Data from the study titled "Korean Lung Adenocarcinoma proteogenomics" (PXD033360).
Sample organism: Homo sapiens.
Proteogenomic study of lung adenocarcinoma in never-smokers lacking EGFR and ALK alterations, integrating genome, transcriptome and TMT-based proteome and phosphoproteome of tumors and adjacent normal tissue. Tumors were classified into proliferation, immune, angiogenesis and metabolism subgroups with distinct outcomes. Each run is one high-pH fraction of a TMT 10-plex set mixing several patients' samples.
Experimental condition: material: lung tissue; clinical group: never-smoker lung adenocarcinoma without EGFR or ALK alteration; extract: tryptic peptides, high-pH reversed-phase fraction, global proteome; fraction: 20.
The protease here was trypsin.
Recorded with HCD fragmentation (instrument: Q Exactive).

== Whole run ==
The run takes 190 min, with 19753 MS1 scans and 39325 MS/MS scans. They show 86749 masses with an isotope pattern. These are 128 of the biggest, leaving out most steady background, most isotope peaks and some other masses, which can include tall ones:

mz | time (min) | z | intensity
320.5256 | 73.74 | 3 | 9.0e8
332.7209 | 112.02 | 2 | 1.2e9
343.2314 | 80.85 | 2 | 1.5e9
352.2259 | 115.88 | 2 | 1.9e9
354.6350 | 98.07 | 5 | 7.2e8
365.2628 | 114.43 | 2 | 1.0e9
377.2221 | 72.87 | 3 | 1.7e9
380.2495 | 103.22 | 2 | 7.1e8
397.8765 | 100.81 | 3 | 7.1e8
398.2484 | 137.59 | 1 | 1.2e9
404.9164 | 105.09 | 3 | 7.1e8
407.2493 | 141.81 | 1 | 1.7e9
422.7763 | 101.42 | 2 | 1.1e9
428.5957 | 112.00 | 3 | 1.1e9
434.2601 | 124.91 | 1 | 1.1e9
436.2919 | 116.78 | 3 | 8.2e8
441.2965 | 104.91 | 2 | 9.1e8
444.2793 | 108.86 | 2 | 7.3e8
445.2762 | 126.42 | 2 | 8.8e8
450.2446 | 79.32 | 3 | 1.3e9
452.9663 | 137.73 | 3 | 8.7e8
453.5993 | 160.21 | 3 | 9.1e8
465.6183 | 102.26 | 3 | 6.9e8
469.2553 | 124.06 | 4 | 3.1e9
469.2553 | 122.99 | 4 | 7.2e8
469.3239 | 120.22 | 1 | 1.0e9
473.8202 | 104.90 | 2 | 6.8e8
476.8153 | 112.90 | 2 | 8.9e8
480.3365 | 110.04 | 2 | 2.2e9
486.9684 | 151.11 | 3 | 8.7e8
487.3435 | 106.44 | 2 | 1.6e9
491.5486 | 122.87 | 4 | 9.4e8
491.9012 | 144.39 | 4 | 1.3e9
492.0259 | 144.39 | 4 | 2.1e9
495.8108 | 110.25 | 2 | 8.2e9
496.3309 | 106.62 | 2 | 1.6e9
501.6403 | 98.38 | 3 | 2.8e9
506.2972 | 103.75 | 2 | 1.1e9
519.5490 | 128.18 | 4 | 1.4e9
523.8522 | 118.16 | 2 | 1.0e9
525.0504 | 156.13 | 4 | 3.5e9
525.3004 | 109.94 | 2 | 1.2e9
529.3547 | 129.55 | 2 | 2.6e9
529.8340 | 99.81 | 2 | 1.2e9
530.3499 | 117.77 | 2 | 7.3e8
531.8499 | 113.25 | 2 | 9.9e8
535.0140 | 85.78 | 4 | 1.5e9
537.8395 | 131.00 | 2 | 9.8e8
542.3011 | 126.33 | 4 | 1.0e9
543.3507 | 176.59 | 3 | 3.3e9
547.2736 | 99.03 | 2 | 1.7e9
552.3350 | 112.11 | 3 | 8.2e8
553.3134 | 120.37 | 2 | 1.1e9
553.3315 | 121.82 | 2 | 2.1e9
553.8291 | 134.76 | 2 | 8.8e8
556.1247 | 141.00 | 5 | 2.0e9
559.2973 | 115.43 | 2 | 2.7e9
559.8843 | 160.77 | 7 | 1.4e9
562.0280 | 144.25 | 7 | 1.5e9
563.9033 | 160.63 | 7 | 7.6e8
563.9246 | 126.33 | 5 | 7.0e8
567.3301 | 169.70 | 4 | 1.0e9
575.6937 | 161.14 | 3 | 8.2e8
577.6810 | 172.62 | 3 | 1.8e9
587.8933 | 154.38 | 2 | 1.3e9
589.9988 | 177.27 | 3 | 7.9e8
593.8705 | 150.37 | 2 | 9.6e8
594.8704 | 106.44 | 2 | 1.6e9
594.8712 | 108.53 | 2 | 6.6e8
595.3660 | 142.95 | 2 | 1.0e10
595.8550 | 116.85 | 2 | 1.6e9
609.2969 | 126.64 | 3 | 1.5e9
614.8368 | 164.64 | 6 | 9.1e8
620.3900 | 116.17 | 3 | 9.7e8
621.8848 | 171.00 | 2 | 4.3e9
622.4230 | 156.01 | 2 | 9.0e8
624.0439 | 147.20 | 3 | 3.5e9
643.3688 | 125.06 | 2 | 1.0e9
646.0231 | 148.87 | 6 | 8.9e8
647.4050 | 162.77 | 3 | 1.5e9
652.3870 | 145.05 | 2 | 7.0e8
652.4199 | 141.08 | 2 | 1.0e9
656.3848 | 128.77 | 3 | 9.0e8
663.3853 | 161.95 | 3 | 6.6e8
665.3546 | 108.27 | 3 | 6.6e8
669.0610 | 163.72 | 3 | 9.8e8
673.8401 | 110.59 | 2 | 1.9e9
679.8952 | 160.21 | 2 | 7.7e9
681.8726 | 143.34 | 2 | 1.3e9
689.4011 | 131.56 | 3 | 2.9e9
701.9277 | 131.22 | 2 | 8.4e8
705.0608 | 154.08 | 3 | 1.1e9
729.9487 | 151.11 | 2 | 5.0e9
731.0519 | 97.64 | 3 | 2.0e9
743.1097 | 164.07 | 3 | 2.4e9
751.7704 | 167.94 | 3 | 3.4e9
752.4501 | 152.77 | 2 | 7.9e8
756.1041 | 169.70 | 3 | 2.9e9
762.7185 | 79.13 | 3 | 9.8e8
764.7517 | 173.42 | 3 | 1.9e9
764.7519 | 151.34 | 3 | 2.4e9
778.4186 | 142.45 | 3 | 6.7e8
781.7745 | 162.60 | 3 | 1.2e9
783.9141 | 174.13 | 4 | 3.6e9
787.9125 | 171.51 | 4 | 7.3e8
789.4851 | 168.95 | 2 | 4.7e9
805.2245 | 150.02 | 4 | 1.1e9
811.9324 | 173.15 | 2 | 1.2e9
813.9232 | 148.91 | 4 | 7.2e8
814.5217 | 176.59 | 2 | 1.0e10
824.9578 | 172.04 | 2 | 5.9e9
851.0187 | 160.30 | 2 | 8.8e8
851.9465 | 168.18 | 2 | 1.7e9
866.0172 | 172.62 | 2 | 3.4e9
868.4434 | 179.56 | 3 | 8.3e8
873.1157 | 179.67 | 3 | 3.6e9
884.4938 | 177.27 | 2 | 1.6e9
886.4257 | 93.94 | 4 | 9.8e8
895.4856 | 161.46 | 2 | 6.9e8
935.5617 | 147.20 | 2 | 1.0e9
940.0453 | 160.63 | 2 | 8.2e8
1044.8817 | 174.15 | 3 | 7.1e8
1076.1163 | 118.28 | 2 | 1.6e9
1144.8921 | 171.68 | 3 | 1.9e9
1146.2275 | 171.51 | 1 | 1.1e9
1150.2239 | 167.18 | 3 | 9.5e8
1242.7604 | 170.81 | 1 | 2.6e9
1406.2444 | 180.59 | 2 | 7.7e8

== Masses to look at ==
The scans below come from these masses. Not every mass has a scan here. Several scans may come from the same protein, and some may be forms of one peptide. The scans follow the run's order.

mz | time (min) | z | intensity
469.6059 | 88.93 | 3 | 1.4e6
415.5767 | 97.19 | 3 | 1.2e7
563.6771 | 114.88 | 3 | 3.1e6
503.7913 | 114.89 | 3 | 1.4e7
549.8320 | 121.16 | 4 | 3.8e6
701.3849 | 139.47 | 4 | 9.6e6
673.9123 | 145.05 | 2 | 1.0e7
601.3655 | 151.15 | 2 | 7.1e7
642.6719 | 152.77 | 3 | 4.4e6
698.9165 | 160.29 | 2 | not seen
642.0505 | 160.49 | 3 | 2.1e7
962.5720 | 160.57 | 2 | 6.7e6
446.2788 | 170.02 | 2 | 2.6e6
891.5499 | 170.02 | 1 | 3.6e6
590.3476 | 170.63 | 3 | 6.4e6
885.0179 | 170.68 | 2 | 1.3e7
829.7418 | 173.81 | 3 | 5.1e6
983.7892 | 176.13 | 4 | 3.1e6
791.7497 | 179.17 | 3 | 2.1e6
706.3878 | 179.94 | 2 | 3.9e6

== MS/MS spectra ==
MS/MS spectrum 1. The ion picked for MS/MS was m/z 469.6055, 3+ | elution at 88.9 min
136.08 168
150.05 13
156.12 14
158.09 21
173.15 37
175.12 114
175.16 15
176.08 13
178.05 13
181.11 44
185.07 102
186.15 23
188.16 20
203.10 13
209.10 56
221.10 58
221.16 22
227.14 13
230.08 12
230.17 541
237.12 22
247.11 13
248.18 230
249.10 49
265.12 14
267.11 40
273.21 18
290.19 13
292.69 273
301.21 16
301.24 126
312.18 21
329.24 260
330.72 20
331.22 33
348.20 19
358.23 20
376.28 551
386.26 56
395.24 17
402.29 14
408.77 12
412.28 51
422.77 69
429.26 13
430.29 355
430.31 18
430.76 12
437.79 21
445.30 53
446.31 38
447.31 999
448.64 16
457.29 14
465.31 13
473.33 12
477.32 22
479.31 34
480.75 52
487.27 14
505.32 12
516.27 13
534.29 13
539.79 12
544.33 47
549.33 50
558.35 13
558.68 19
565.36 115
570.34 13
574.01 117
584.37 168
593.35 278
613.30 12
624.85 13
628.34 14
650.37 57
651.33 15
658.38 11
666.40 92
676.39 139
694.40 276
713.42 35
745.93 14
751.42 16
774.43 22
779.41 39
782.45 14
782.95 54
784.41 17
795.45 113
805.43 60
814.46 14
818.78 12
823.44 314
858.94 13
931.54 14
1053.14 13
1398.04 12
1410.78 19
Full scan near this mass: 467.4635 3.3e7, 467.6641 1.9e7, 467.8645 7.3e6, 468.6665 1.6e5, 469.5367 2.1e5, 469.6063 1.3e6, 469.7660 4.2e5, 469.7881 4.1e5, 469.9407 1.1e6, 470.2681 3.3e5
Assigned peaks: {"Imm-Y": 136.08, "int HA-CO": 181.11, "int HA": 209.10, "intact tag": 230.17, "int TY-CO": 237.12, "int TY-H2O": 247.11, "int EH-H2O": 249.10, "int TY": 265.12, "int EH": 267.11, "y3++": 292.69, "a1": 301.24, "b1": 329.24, "y4-H2O++": 348.20, "y1": 376.28, "a2": 402.29, "b2-H2O": 412.28, "b2": 430.29, "y2": 447.31, "b6++": 480.75, "b7++": 516.27, "y7++": 539.79, "a3": 565.36, "y3": 584.37, "b3": 593.35, "a4": 666.40, "b4-H2O": 676.39, "b4": 694.40, "y4": 713.42, "a5": 795.45, "b5-H2O": 805.43, "y5": 814.46, "b5": 823.44}
Proposed peptides:
  [TMT6plex]-VTYTEHAK[TMT6plex] (prob. 0.99)
From: Histone H4 (H4C1, P62805)

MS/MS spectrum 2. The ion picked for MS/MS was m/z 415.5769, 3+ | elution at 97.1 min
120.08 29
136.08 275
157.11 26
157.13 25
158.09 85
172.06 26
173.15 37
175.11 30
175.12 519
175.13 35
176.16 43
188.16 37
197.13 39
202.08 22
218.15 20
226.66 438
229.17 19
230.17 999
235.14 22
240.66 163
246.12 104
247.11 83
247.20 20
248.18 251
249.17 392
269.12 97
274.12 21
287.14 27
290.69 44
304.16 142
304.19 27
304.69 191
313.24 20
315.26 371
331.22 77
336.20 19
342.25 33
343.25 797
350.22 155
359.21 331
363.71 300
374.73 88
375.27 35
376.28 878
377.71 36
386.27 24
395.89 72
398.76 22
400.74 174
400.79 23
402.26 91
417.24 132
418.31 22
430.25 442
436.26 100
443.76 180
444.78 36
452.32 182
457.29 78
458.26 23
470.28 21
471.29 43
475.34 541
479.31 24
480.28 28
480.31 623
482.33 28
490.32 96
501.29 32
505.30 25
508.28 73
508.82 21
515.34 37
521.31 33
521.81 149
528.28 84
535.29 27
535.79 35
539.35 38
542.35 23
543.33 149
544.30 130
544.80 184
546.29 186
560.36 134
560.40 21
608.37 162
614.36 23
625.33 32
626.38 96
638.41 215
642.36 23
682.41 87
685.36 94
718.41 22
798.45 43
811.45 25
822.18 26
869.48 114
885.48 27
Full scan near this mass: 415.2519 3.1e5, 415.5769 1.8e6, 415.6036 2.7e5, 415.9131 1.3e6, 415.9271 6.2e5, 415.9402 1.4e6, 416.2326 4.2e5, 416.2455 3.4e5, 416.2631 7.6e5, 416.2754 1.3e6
Assigned peaks: {"y1-H2O": 157.11, "y1-NH3": 158.09, "y1": 175.12, "intact tag": 230.17, "y2-NH3": 287.14, "y2": 304.16, "a1": 331.22, "b4++": 350.22, "b1": 359.21, "a2": 402.26, "y3": 417.24, "b2": 430.25, "y7++": 443.76, "b6++": 471.29, "a3": 515.34, "y4-H2O": 528.28, "b3": 543.33, "y4": 546.29, "b4-NH3": 682.41, "y5-NH3": 685.36, "y6-NH3": 798.45, "b5-NH3": 811.45, "y7-NH3": 869.48}
Proposed peptides:
  [TMT6plex]-EALREIER (prob. 0.98)
From: Rho guanine nucleotide exchange factor 16 (ARHGEF16, Q5VV41)

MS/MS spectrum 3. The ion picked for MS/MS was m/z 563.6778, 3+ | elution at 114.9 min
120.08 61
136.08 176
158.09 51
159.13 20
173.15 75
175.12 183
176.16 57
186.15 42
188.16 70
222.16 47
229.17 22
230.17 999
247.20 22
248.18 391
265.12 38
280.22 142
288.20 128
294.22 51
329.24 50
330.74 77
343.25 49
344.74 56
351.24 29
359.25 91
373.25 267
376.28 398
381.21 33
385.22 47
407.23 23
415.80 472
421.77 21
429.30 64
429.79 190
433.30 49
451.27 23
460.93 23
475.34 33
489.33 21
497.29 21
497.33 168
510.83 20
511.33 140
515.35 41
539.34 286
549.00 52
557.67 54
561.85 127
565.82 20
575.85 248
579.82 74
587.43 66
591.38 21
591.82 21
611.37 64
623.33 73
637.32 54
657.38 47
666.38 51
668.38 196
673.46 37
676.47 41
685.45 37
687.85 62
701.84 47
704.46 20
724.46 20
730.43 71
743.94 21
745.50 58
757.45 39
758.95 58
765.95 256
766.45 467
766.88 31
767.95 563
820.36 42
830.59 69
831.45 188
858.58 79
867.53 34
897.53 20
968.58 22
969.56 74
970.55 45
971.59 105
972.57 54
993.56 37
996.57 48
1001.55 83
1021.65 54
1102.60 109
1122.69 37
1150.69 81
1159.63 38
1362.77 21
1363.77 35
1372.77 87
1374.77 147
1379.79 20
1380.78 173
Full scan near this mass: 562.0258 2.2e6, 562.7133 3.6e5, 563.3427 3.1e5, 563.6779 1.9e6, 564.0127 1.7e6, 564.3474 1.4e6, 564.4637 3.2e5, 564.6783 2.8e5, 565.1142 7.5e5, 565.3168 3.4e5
Assigned peaks: {"Imm-Y": 136.08, "intact tag": 230.17, "b1++": 294.22, "b2++": 344.74, "b3++": 373.25, "y1": 376.28, "b4++": 429.79, "b5++": 511.33, "y2": 539.34, "precursor-H2O+++": 557.67, "b6++": 575.85, "b1": 587.43, "b7++": 657.38, "y3": 668.38, "b3": 745.50, "a4": 830.59, "y4": 831.45, "b4": 858.58, "y6": 1001.55, "b5": 1021.65, "y7": 1102.60, "a6": 1122.69, "b6": 1150.69}
Proposed peptides:
  [TMT6plex]-K[TMT6plex]TGLYEYK[TMT6plex] (prob. 0.99)
From: Phosphatidylcholine transfer protein (PCTP, Q9UKL6)

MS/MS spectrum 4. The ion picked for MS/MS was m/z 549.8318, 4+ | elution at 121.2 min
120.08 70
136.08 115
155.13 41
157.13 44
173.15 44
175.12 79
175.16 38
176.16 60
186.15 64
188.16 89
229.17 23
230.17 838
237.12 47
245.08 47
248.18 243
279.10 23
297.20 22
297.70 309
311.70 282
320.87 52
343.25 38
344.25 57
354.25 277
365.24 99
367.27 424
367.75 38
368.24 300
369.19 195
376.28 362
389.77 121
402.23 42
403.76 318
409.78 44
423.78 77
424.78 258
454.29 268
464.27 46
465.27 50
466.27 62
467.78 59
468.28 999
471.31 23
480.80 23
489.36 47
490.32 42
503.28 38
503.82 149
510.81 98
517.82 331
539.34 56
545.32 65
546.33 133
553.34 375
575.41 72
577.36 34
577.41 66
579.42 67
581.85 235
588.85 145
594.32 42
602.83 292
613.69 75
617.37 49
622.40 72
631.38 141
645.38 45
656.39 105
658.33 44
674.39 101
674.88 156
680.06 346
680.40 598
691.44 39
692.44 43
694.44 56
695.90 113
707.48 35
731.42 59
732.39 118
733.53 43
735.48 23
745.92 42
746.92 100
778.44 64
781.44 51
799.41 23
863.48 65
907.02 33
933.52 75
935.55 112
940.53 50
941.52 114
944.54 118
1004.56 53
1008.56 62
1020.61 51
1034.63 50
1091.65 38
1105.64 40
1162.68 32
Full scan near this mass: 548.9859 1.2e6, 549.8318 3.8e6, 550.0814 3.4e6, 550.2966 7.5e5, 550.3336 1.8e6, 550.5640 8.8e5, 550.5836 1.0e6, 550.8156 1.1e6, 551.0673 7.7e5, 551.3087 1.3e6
Assigned peaks: none
Proposed peptides: no reliable match

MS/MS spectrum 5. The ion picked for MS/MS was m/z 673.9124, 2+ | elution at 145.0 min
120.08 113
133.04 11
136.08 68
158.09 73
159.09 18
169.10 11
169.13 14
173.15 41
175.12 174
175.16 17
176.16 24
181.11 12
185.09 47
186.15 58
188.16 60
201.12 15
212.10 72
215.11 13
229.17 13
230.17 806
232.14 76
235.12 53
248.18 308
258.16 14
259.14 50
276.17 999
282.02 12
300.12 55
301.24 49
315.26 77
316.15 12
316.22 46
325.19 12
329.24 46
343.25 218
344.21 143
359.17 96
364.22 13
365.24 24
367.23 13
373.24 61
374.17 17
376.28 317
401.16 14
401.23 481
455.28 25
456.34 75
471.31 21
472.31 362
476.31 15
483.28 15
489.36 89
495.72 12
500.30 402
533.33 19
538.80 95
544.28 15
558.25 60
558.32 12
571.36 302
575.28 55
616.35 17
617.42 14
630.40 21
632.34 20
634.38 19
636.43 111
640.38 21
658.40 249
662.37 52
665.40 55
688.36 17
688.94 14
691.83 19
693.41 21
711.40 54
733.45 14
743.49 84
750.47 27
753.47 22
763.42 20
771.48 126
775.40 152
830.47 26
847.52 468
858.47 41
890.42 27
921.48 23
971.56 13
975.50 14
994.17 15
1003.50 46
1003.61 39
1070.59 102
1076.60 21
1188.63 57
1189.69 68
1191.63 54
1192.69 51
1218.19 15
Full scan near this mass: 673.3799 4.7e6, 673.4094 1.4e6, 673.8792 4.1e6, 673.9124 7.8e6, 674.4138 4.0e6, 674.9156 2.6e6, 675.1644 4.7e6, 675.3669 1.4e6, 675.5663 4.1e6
Assigned peaks: {"Imm-F": 120.08, "intact tag": 230.17, "a1": 316.22, "b1": 344.21, "int PNF": 359.17, "y4-NH3++": 367.23, "a2": 373.24, "y1": 376.28, "b2": 401.23, "a3": 472.31, "b3-NH3": 483.28, "y2": 489.36, "b3": 500.30, "y3": 636.43, "precursor-NH3++": 665.40, "b5": 711.40, "y4-NH3": 733.45, "y4": 750.47, "a6": 830.47, "y5": 847.52, "b6": 858.47, "y7": 1003.61}
Proposed peptides:
  [TMT6plex]-NGVPNFLK[TMT6plex] (prob. 0.99)
From: Phosphatidylcholine transfer protein (PCTP, Q9UKL6)
Likely co-fragmented peptide: [TMT6plex]-LLDSLPSDTR, charge 2, m/z 673.38; its peaks: y1 175.12, y2 276.17, b2 456.34, b3 571.36, y5 575.28, b4 658.40, y6 688.36, b5 771.48, y7 775.40, y8 890.42, y9 1003.50, b8 1070.59

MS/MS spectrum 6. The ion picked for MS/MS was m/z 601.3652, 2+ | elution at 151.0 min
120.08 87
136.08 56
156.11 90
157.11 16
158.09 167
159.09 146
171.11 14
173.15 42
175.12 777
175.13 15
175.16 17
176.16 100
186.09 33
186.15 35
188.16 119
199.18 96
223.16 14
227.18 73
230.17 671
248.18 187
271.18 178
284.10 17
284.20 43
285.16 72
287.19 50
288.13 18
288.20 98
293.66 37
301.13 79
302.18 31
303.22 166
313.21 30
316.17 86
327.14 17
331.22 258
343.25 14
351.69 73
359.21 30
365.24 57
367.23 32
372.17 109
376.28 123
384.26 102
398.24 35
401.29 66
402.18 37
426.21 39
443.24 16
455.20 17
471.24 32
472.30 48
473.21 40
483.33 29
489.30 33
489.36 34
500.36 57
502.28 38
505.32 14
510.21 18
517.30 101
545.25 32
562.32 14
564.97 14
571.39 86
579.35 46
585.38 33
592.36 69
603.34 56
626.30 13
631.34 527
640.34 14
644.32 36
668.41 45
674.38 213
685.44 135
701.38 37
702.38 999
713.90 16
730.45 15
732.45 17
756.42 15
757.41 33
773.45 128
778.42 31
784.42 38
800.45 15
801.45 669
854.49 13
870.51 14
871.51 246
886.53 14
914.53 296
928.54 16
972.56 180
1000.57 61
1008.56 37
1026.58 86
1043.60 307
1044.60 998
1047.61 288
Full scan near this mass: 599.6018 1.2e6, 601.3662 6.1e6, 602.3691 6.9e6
Assigned peaks: {"y1-H2O": 157.11, "y1-NH3": 158.09, "Imm-W": 159.09, "int AV": 171.11, "y1": 175.12, "int NA": 186.09, "int LL-CO": 199.18, "int LL": 227.18, "intact tag": 230.17, "y2-NH3": 271.18, "int AVL": 284.20, "int NAV": 285.16, "y2": 288.20, "int WN": 301.13, "a1": 303.22, "b1": 331.22, "int WNA": 372.17, "y3-NH3": 384.26, "int NAVL": 398.24, "y3": 401.29, "int WNAV": 471.24, "y4-NH3": 483.33, "a2": 489.30, "y4": 500.36, "b2": 517.30, "y5": 571.39, "precursor-H2O++": 592.36, "a3": 603.34, "b3": 631.34, "y6-NH3": 668.41, "a4": 674.38, "y6": 685.44, "b4": 702.38, "a5": 773.45, "b5-NH3": 784.42, "b5": 801.45, "y7-NH3": 854.49, "y7": 871.51, "a6": 886.53, "b6": 914.53}
Proposed peptides:
  [TMT6plex]-TWNAVLLR (prob. 0.99)
From: UDP-glucose 4-epimerase (GALE, Q14376)

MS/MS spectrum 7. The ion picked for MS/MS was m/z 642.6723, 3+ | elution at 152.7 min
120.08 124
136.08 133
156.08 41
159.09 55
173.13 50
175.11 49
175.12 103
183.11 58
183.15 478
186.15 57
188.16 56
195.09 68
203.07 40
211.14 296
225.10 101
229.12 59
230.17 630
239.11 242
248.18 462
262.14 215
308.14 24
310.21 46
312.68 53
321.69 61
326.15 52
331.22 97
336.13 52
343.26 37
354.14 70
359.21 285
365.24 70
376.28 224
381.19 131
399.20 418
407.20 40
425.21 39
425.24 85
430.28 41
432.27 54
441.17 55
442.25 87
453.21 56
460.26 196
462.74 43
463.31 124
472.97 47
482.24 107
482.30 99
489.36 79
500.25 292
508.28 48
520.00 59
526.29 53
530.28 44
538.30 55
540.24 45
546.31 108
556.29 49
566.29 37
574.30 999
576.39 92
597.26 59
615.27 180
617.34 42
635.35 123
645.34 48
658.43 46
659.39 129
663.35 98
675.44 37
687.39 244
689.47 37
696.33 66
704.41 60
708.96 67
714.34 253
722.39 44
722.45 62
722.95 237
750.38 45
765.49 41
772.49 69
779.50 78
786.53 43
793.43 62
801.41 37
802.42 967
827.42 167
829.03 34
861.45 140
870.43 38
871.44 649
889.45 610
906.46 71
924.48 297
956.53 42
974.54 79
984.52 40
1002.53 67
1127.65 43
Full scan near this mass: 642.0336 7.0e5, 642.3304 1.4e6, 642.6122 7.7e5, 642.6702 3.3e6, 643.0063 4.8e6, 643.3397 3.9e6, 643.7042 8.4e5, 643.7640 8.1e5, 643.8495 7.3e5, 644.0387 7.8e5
Assigned peaks: none
Proposed peptides: none found

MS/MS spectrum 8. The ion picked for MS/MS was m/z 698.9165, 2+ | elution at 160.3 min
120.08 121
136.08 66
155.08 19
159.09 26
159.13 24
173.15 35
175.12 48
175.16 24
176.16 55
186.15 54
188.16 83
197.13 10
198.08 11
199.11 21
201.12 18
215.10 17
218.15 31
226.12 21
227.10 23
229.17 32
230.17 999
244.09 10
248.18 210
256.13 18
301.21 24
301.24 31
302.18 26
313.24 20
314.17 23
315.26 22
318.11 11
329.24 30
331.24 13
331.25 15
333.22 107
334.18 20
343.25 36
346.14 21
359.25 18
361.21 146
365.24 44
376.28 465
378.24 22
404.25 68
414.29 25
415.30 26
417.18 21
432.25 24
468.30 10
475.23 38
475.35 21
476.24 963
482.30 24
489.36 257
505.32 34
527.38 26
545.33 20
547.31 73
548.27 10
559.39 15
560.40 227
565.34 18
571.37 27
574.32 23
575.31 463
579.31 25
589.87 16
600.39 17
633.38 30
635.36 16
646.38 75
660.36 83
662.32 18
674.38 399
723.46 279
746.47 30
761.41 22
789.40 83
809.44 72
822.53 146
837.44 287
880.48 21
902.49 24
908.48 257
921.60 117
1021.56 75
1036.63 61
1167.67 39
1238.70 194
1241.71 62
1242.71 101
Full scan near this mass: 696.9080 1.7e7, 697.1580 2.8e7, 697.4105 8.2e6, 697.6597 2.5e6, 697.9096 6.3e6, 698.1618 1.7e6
Assigned peaks: {"Imm-Y": 136.08, "int DV": 215.10, "intact tag": 230.17, "int DVV": 314.17, "a1": 333.22, "int VYA": 334.18, "y1-NH3": 359.25, "b1": 361.21, "y1": 376.28, "b2": 476.24, "y2": 489.36, "a3": 547.31, "y3": 560.40, "b3": 575.31, "a4": 646.38, "b4": 674.38, "y4": 723.46, "a5": 809.44, "y5": 822.53, "b5": 837.44, "a6": 880.48, "b6": 908.48, "y6": 921.60, "b7": 1021.56, "y7": 1036.63}
Proposed peptides:
  [TMT6plex]-MDVVYALK[TMT6plex] (prob. 0.99)
From: Histone H4 (H4C1, P62805)

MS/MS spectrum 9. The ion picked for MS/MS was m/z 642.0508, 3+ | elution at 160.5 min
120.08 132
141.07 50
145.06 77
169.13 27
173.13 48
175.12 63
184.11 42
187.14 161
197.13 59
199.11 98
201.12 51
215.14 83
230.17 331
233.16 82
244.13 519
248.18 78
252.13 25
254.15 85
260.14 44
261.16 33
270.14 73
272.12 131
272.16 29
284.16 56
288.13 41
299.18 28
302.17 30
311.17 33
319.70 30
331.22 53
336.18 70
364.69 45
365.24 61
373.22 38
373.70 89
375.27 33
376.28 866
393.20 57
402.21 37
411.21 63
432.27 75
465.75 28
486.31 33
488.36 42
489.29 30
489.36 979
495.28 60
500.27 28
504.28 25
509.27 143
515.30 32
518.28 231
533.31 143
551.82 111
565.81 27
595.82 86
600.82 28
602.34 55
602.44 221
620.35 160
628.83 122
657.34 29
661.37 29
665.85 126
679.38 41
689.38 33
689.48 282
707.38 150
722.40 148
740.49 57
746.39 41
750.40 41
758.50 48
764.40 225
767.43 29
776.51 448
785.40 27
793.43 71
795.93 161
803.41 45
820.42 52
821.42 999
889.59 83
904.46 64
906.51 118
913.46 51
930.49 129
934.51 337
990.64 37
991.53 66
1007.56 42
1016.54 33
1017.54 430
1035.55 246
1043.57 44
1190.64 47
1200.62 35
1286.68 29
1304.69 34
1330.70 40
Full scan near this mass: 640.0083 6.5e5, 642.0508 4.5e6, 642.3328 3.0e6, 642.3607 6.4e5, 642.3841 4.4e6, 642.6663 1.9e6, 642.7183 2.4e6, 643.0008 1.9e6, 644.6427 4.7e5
Assigned peaks: {"int SG": 145.06, "int IS-CO": 173.13, "int LT-CO": 187.14, "int LT-H2O": 197.13, "int IS": 201.12, "int LT": 215.14, "intact tag": 230.17, "int GLT-H2O": 254.15, "int GLT": 272.16, "int TIS-H2O": 284.16, "int TIS": 302.17, "b1": 331.22, "y1": 376.28, "b2": 432.27, "y2": 489.36, "b3-H2O": 515.30, "b3": 533.31, "b4-H2O": 602.34, "y3": 602.44, "b4": 620.35, "a5": 679.38, "y4": 689.48, "b5": 707.38, "b6-H2O": 746.39, "y5-H2O": 758.50, "b6": 764.40, "y5": 776.51, "a7": 793.43, "b7-H2O": 803.41, "b7": 821.42, "y6": 889.59, "a8": 906.51, "b8": 934.51, "y7": 990.64, "a9": 1007.56, "b9-H2O": 1017.54, "b9": 1035.55, "b12-H2O": 1304.69}
Proposed peptides:
  [TMT6plex]-TTTSSGGLTISSLLK[TMT6plex] (prob. 0.99)
From: Vacuolar protein sorting-associated protein 53 homolog (VPS53, Q5VIR6)

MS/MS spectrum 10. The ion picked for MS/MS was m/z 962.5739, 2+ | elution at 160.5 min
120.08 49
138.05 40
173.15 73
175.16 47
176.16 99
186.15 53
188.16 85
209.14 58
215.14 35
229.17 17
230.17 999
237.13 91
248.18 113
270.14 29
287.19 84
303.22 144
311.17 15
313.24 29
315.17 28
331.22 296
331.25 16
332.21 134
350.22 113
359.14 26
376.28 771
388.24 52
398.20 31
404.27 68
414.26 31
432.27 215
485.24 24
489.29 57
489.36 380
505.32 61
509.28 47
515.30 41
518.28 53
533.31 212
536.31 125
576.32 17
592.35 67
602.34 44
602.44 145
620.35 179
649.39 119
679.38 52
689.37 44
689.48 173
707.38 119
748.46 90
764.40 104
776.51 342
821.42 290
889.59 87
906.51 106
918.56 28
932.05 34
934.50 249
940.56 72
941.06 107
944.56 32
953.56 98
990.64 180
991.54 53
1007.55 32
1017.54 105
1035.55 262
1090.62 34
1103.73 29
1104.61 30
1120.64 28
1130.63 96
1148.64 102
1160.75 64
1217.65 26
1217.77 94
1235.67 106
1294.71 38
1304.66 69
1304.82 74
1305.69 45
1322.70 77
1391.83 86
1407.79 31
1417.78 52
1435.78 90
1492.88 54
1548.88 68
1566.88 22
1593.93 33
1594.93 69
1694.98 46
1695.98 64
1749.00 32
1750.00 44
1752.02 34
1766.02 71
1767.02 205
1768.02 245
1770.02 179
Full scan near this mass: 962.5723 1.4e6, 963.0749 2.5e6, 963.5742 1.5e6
Same neutral mass as scan 9, in a different charge state and at about the same time. Recurring here: that scan's b9, y1, y2, y3, y4, y5, y6 and y7.
Assigned peaks: {"int LT": 215.14, "intact tag": 230.17, "a1": 303.22, "int SGGL": 315.17, "b1": 331.22, "y1": 376.28, "a2": 404.27, "b2-H2O": 414.26, "b2": 432.27, "y2": 489.36, "a3": 505.32, "b3-H2O": 515.30, "b3": 533.31, "a4": 592.35, "b4-H2O": 602.34, "y3": 602.44, "b4": 620.35, "a5": 679.38, "b5-H2O": 689.37, "y4": 689.48, "b5": 707.38, "b6": 764.40, "y5": 776.51, "b7": 821.42, "y6": 889.59, "a8": 906.51, "b8": 934.50, "precursor-H2O++": 953.56, "y7": 990.64, "a9": 1007.55, "b9-H2O": 1017.54, "b9": 1035.55, "y8": 1103.73, "a10": 1120.64, "b10-H2O": 1130.63, "b10": 1148.64, "y9": 1160.75, "b11-H2O": 1217.65, "y10": 1217.77, "b11": 1235.67, "a12": 1294.71, "b12": 1322.70, "y12": 1391.83, "a13": 1407.79, "b13-H2O": 1417.78, "b13": 1435.78, "y13": 1492.88, "b14": 1548.88, "y14": 1593.93}
Proposed peptides:
  [TMT6plex]-TTTSSGGLTISSLLK[TMT6plex] (prob. 0.99)
From: Vacuolar protein sorting-associated protein 53 homolog (VPS53, Q5VIR6)

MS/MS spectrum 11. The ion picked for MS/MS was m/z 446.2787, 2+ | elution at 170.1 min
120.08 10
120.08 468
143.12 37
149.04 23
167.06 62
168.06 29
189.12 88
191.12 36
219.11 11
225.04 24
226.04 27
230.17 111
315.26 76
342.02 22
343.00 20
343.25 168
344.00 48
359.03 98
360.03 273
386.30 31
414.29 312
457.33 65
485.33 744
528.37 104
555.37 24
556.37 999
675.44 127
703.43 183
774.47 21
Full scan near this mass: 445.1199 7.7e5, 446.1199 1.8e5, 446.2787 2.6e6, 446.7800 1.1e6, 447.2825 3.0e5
Assigned peaks: {"Imm-F": 120.08, "y2": 189.12, "int AF-CO": 191.12, "int AF": 219.11, "intact tag": 230.17, "a1": 315.26, "b1": 343.25, "a2": 386.30, "b2": 414.29, "a3": 457.33, "b3": 485.33, "a4": 528.37, "b4": 556.37, "a5": 675.44, "b5": 703.43, "b6": 774.47}
Proposed peptides:
  [TMT6plex]-LAAAFAV (prob. 0.85)
  [TMT6plex]-IAAAFAV (prob. 0.10)
Mass alone cannot separate the I and L versions.
From: Trifunctional enzyme subunit beta, mitochondrial (HADHB, P55084) (or a close relative)

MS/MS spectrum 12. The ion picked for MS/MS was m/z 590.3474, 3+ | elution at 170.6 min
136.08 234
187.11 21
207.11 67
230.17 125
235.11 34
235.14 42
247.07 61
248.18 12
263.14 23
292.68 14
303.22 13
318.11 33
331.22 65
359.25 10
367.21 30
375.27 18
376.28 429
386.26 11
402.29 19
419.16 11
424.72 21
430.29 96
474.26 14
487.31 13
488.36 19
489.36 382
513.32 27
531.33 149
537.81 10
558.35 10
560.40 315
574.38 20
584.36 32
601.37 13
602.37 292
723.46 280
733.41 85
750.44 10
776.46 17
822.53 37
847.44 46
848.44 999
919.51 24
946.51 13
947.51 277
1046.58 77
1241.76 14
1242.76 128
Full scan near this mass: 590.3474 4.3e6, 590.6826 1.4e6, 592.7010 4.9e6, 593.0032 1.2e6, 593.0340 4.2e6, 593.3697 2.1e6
Compared with scan 8, this peptide measures about 372.20 Da heavier. Shared peaks include scan 8's y1, y2, y3, y4 and y5. Shifted by that mass: scan 8's b1 to 733.41 (b5 here), b2 to 848.44 (b6 here), b3 to 947.51 (b7 here), b4 to 1046.58 (b8 here).
Assigned peaks: {"Imm-Y": 136.08, "int YA-CO": 207.11, "intact tag": 230.17, "int YA": 235.11, "int VY-CO": 235.14, "int MD": 247.07, "int VY": 263.14, "a1": 303.22, "int AMD": 318.11, "b1": 331.22, "y1-NH3": 359.25, "y1": 376.28, "a2": 402.29, "int TAMD": 419.16, "b2": 430.29, "y2": 489.36, "b3-H2O": 513.32, "b3": 531.33, "y3": 560.40, "a4": 574.38, "b4-H2O": 584.36, "b4": 602.37, "y4": 723.46, "b5": 733.41, "y5": 822.53, "b6": 848.44, "a7": 919.51, "b7": 947.51, "b8": 1046.58}
Proposed peptides:
  [TMT6plex]-TVTAMDVVYALK[TMT6plex] (prob. 0.99)
From: Histone H4 (H4C1, P62805)

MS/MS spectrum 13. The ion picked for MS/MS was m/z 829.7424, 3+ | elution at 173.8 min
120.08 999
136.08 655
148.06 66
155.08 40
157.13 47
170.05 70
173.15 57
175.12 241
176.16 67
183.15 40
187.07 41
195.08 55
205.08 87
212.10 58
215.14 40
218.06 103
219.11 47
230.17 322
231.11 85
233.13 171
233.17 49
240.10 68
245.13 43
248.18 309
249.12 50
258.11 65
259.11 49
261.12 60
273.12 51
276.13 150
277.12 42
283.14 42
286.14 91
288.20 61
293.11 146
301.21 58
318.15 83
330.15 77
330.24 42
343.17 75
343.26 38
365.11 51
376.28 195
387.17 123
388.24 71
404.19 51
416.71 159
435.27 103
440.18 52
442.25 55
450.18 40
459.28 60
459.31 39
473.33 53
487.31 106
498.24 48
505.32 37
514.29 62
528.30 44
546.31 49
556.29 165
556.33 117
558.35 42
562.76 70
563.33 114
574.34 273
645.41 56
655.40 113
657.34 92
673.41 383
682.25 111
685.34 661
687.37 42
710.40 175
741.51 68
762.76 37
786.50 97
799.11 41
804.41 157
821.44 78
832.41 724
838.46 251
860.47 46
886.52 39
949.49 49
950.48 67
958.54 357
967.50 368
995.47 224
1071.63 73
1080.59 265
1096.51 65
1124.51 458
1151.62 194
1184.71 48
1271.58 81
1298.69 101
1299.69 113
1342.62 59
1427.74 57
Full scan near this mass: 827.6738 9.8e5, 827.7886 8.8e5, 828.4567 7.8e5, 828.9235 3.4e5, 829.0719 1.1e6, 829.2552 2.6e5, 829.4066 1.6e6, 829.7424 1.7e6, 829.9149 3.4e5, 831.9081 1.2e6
Assigned peaks: {"Imm-F": 120.08, "Imm-Y": 136.08, "y1": 175.12, "intact tag": 230.17, "y2": 288.20, "int QFQ": 404.19, "y3": 435.27, "int EFY": 440.18, "b2-CH4SO": 442.25, "y4-NH3": 546.31, "b3-CH4SO": 556.29, "y4": 563.33, "b4-CH4SO": 685.34, "y5": 710.40, "y6-NH3": 821.44, "b5-CH4SO": 832.41, "y6": 838.46, "y7-H2O": 949.49, "y7-NH3": 950.48, "y7": 967.50, "b6-CH4SO": 995.47, "y8": 1080.59, "b7-CH4SO": 1124.51, "y9": 1151.62, "b8-CH4SO": 1271.58, "y10": 1298.69, "y10 isotope": 1299.69, "b9-CH4SO": 1342.62, "y11": 1427.74}
Proposed peptides:
  [TMT6plex]-M[Oxidation]ENEFYEFALEQFQFIR as its M+1 isotope (prob. 0.85)
  other (prob. 0.15)
From: Heparan sulfate 2-O-sulfotransferase 1 (HS2ST1, Q7LGA3)

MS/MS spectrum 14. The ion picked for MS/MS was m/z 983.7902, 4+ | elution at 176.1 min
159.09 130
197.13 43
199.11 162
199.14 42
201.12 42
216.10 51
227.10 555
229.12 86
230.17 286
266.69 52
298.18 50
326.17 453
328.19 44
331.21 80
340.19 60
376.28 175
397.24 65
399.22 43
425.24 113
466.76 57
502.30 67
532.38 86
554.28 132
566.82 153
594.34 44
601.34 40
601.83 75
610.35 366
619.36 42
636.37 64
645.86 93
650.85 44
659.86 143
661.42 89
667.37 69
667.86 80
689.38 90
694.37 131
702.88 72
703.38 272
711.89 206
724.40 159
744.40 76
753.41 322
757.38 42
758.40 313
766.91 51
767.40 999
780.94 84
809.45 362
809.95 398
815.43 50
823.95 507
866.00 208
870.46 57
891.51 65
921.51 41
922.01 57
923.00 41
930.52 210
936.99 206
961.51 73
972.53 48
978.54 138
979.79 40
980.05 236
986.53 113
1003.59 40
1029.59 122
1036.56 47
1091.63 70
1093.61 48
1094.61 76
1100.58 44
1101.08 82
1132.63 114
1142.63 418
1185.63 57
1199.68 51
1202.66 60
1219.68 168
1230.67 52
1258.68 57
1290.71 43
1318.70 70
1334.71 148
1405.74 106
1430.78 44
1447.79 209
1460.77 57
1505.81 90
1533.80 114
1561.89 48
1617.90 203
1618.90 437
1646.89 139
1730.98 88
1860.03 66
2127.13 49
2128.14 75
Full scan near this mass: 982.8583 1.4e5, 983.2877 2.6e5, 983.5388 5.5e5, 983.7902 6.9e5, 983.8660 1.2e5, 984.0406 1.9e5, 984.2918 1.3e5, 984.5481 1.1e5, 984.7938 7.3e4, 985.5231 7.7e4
Assigned peaks: {"Imm-W": 159.09, "int PE-CO": 199.11, "int VV": 199.14, "int VT": 201.12, "int SQ": 216.10, "int PE": 227.10, "int EV": 229.12, "intact tag": 230.17, "y2++": 266.69, "int PEV": 326.17, "int EVV": 328.19, "y3++": 331.21, "int LPE": 340.19, "y1": 376.28, "int VELG": 399.22, "int PEVV": 425.24, "b6++": 466.76, "y2": 532.38, "int PEVVE": 554.28, "b8++": 566.82, "y8-H2O++": 601.34, "y8-NH3++": 601.83, "y8++": 610.35, "b3": 636.37, "b9-H2O++": 650.85, "b9++": 659.86, "y3": 661.42, "int PEVVEL": 667.37, "y9++": 667.86, "b10-H2O++": 694.37, "b10++": 703.38, "y10++": 724.40, "b11-H2O++": 758.40, "b11++": 767.40, "y11++": 780.94, "y12++": 809.45, "y12++ isotope": 809.95, "b12-NH3++": 815.43, "b12++": 823.95, "y13++": 866.00, "y5": 891.51, "y14-H2O++": 921.51, "y14-H2O++ isotope": 922.01, "y14++": 930.52, "b14++": 936.99, "y6-NH3": 961.51, "y6": 978.54, "y15++": 980.05, "b15++": 986.53, "y16++": 1029.59, "y7": 1091.63, "b17++": 1100.58, "b17++ isotope": 1101.08, "b8": 1132.63, "y18++": 1142.63, "b19++": 1185.63, "y8-NH3": 1202.66, "y8": 1219.68, "a9": 1290.71, "b9": 1318.70, "y9": 1334.71, "b10": 1405.74, "y10": 1447.79, "a11": 1505.81, "b11": 1533.80, "y12": 1617.90, "a12": 1618.90, "b12": 1646.89, "y13": 1730.98, "y14": 1860.03}
Proposed peptides:
  [TMT6plex]-SYRPAQVTWSQLPEVVELGILDQLSTEERK[TMT6plex] as its M+2 isotope (prob. 0.99)
From: Rho guanine nucleotide exchange factor 16 (ARHGEF16, Q5VV41)

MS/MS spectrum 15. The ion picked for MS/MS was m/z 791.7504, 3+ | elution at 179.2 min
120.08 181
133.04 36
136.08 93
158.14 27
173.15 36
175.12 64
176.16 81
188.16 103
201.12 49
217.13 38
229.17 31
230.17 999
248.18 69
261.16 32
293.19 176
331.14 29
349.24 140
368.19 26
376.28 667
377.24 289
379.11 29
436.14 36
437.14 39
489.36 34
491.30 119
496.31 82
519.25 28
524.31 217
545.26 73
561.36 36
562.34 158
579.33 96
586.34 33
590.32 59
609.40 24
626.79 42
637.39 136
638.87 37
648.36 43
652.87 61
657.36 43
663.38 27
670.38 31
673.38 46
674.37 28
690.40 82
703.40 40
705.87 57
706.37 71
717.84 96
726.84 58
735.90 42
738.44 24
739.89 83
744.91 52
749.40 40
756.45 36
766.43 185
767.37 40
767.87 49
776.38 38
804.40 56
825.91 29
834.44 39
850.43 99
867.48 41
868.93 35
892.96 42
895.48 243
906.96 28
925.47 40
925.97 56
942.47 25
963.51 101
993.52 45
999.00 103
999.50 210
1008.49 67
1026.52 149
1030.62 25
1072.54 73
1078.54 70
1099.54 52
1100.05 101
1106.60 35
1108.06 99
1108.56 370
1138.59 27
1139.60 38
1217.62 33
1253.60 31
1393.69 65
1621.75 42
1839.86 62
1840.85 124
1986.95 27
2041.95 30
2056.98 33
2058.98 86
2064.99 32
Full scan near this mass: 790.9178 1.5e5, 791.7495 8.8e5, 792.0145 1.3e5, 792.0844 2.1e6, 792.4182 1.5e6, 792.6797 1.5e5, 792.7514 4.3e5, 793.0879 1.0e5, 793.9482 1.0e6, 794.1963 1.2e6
Assigned peaks: {"Imm-F": 120.08, "Imm-C(cam)": 133.04, "intact tag": 230.17, "int FI": 261.16, "a1": 349.24, "y1": 376.28, "b1": 377.24, "y2": 491.30, "a2": 496.31, "int FIEE": 519.25, "b2": 524.31, "y3": 562.34, "a3": 609.40, "b3": 637.39, "b8++": 648.36, "y4-NH3": 673.38, "y9++": 674.37, "y4": 690.40, "b9++": 705.87, "b9++ isotope": 706.37, "a4": 738.44, "y10++": 739.89, "b4": 766.43, "y11++": 804.40, "y5": 850.43, "a5": 867.48, "y12++": 868.93, "b5": 895.48, "y13++": 925.47, "y13++ isotope": 925.97, "y6": 963.51, "y14++": 999.00, "b6": 1026.52, "y7": 1078.54, "b7": 1139.60, "y8-NH3": 1217.62}
Proposed peptides:
  [TMT6plex]-FFIEEMIRDLC[Carbamidomethyl]QADK[TMT6plex] (prob. 0.99)
From: UDP-glucose 4-epimerase (GALE, Q14376)

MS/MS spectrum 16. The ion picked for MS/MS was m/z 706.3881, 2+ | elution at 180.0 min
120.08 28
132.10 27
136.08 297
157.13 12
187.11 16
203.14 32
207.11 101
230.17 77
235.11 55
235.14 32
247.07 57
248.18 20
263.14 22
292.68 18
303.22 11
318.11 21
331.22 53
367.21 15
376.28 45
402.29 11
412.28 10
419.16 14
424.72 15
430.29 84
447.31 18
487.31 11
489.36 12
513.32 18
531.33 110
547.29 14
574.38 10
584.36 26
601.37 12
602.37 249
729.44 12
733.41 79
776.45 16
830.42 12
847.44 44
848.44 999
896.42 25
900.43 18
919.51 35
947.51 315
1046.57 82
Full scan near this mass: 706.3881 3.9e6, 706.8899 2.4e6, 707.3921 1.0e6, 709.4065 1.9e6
Against scan 12, the neutral mass is about 357.26 Da lighter. The peaks in common include scan 12's b1, b2, b3, b4, b5, b6, b7 and b8. Moved by the same mass: that scan's y2 to 132.10 (y1 here), y3 to 203.14 (y2 here).
Assigned peaks: {"y1": 132.10, "Imm-Y": 136.08, "y2": 203.14, "int YA-CO": 207.11, "intact tag": 230.17, "int YA": 235.11, "int VY-CO": 235.14, "int MD": 247.07, "int VY": 263.14, "a1": 303.22, "int AMD": 318.11, "b1": 331.22, "a2": 402.29, "b2-H2O": 412.28, "int TAMD": 419.16, "b2": 430.29, "b3-H2O": 513.32, "b3": 531.33, "a4": 574.38, "b4-H2O": 584.36, "b4": 602.37, "b5": 733.41, "b6-H2O": 830.42, "b6": 848.44, "a7": 919.51, "b7": 947.51, "b8": 1046.57}
Proposed peptides:
  [TMT6plex]-TVTAMDVVYAL (prob. 0.99)
From: Histone H4 (H4C1, P62805)

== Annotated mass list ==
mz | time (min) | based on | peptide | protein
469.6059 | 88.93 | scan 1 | [TMT6plex]-VTYTEHAK[TMT6plex] | H4C1
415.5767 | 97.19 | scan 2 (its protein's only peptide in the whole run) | [TMT6plex]-EALREIER | ARHGEF16 (rests on one peptide)
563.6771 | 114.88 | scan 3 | [TMT6plex]-K[TMT6plex]TGLYEYK[TMT6plex] | PCTP
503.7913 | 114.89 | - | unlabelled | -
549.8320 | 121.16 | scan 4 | unlabelled | -
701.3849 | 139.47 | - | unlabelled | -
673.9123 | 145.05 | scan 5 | [TMT6plex]-NGVPNFLK[TMT6plex] | PCTP
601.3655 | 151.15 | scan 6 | [TMT6plex]-TWNAVLLR | GALE
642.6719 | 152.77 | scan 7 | unlabelled | -
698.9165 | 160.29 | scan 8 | [TMT6plex]-MDVVYALK[TMT6plex] | H4C1
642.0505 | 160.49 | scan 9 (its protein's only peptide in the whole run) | [TMT6plex]-TTTSSGGLTISSLLK[TMT6plex] | VPS53 (rests on one peptide)
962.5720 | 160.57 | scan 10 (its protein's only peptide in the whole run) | [TMT6plex]-TTTSSGGLTISSLLK[TMT6plex] | VPS53 (rests on one peptide)
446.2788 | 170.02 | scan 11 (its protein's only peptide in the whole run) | [TMT6plex]-LAAAFAV | HADHB (or a close relative) (rests on one peptide)
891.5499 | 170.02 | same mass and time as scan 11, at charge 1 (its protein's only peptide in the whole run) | [TMT6plex]-LAAAFAV | HADHB (or a close relative) (rests on one peptide)
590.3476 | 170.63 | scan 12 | [TMT6plex]-TVTAMDVVYALK[TMT6plex] | H4C1
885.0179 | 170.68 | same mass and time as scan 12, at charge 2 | [TMT6plex]-TVTAMDVVYALK[TMT6plex] | H4C1
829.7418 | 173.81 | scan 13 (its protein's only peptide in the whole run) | [TMT6plex]-M[Oxidation]ENEFYEFALEQFQFIR as its M+1 isotope | HS2ST1 (rests on one peptide)
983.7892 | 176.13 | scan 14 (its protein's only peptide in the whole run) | [TMT6plex]-SYRPAQVTWSQLPEVVELGILDQLSTEERK[TMT6plex] as its M+2 isotope | ARHGEF16 (rests on one peptide)
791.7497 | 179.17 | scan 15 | [TMT6plex]-FFIEEMIRDLC[Carbamidomethyl]QADK[TMT6plex] | GALE
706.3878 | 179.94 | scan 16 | [TMT6plex]-TVTAMDVVYAL | H4C1

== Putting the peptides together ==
- Scans 1, 8, 12 and 16: 4 peptides of Histone H4 (H4C1, P62805). These scans cover residues 71-78 and 81-92 of its 103 residues.
- Scans 2 and 14: 2 peptides of Rho guanine nucleotide exchange factor 16 (ARHGEF16, Q5VV41). These scans cover residues 255-284 and 400-407 of its 709 residues.
- Scans 3 and 5: 2 peptides of Phosphatidylcholine transfer protein (PCTP, Q9UKL6). These scans cover residues 48-55 and 194-201 of its 214 residues.
- Scans 6 and 15: 2 peptides of UDP-glucose 4-epimerase (GALE, Q14376). These scans cover residues 162-184 of its 348 residues.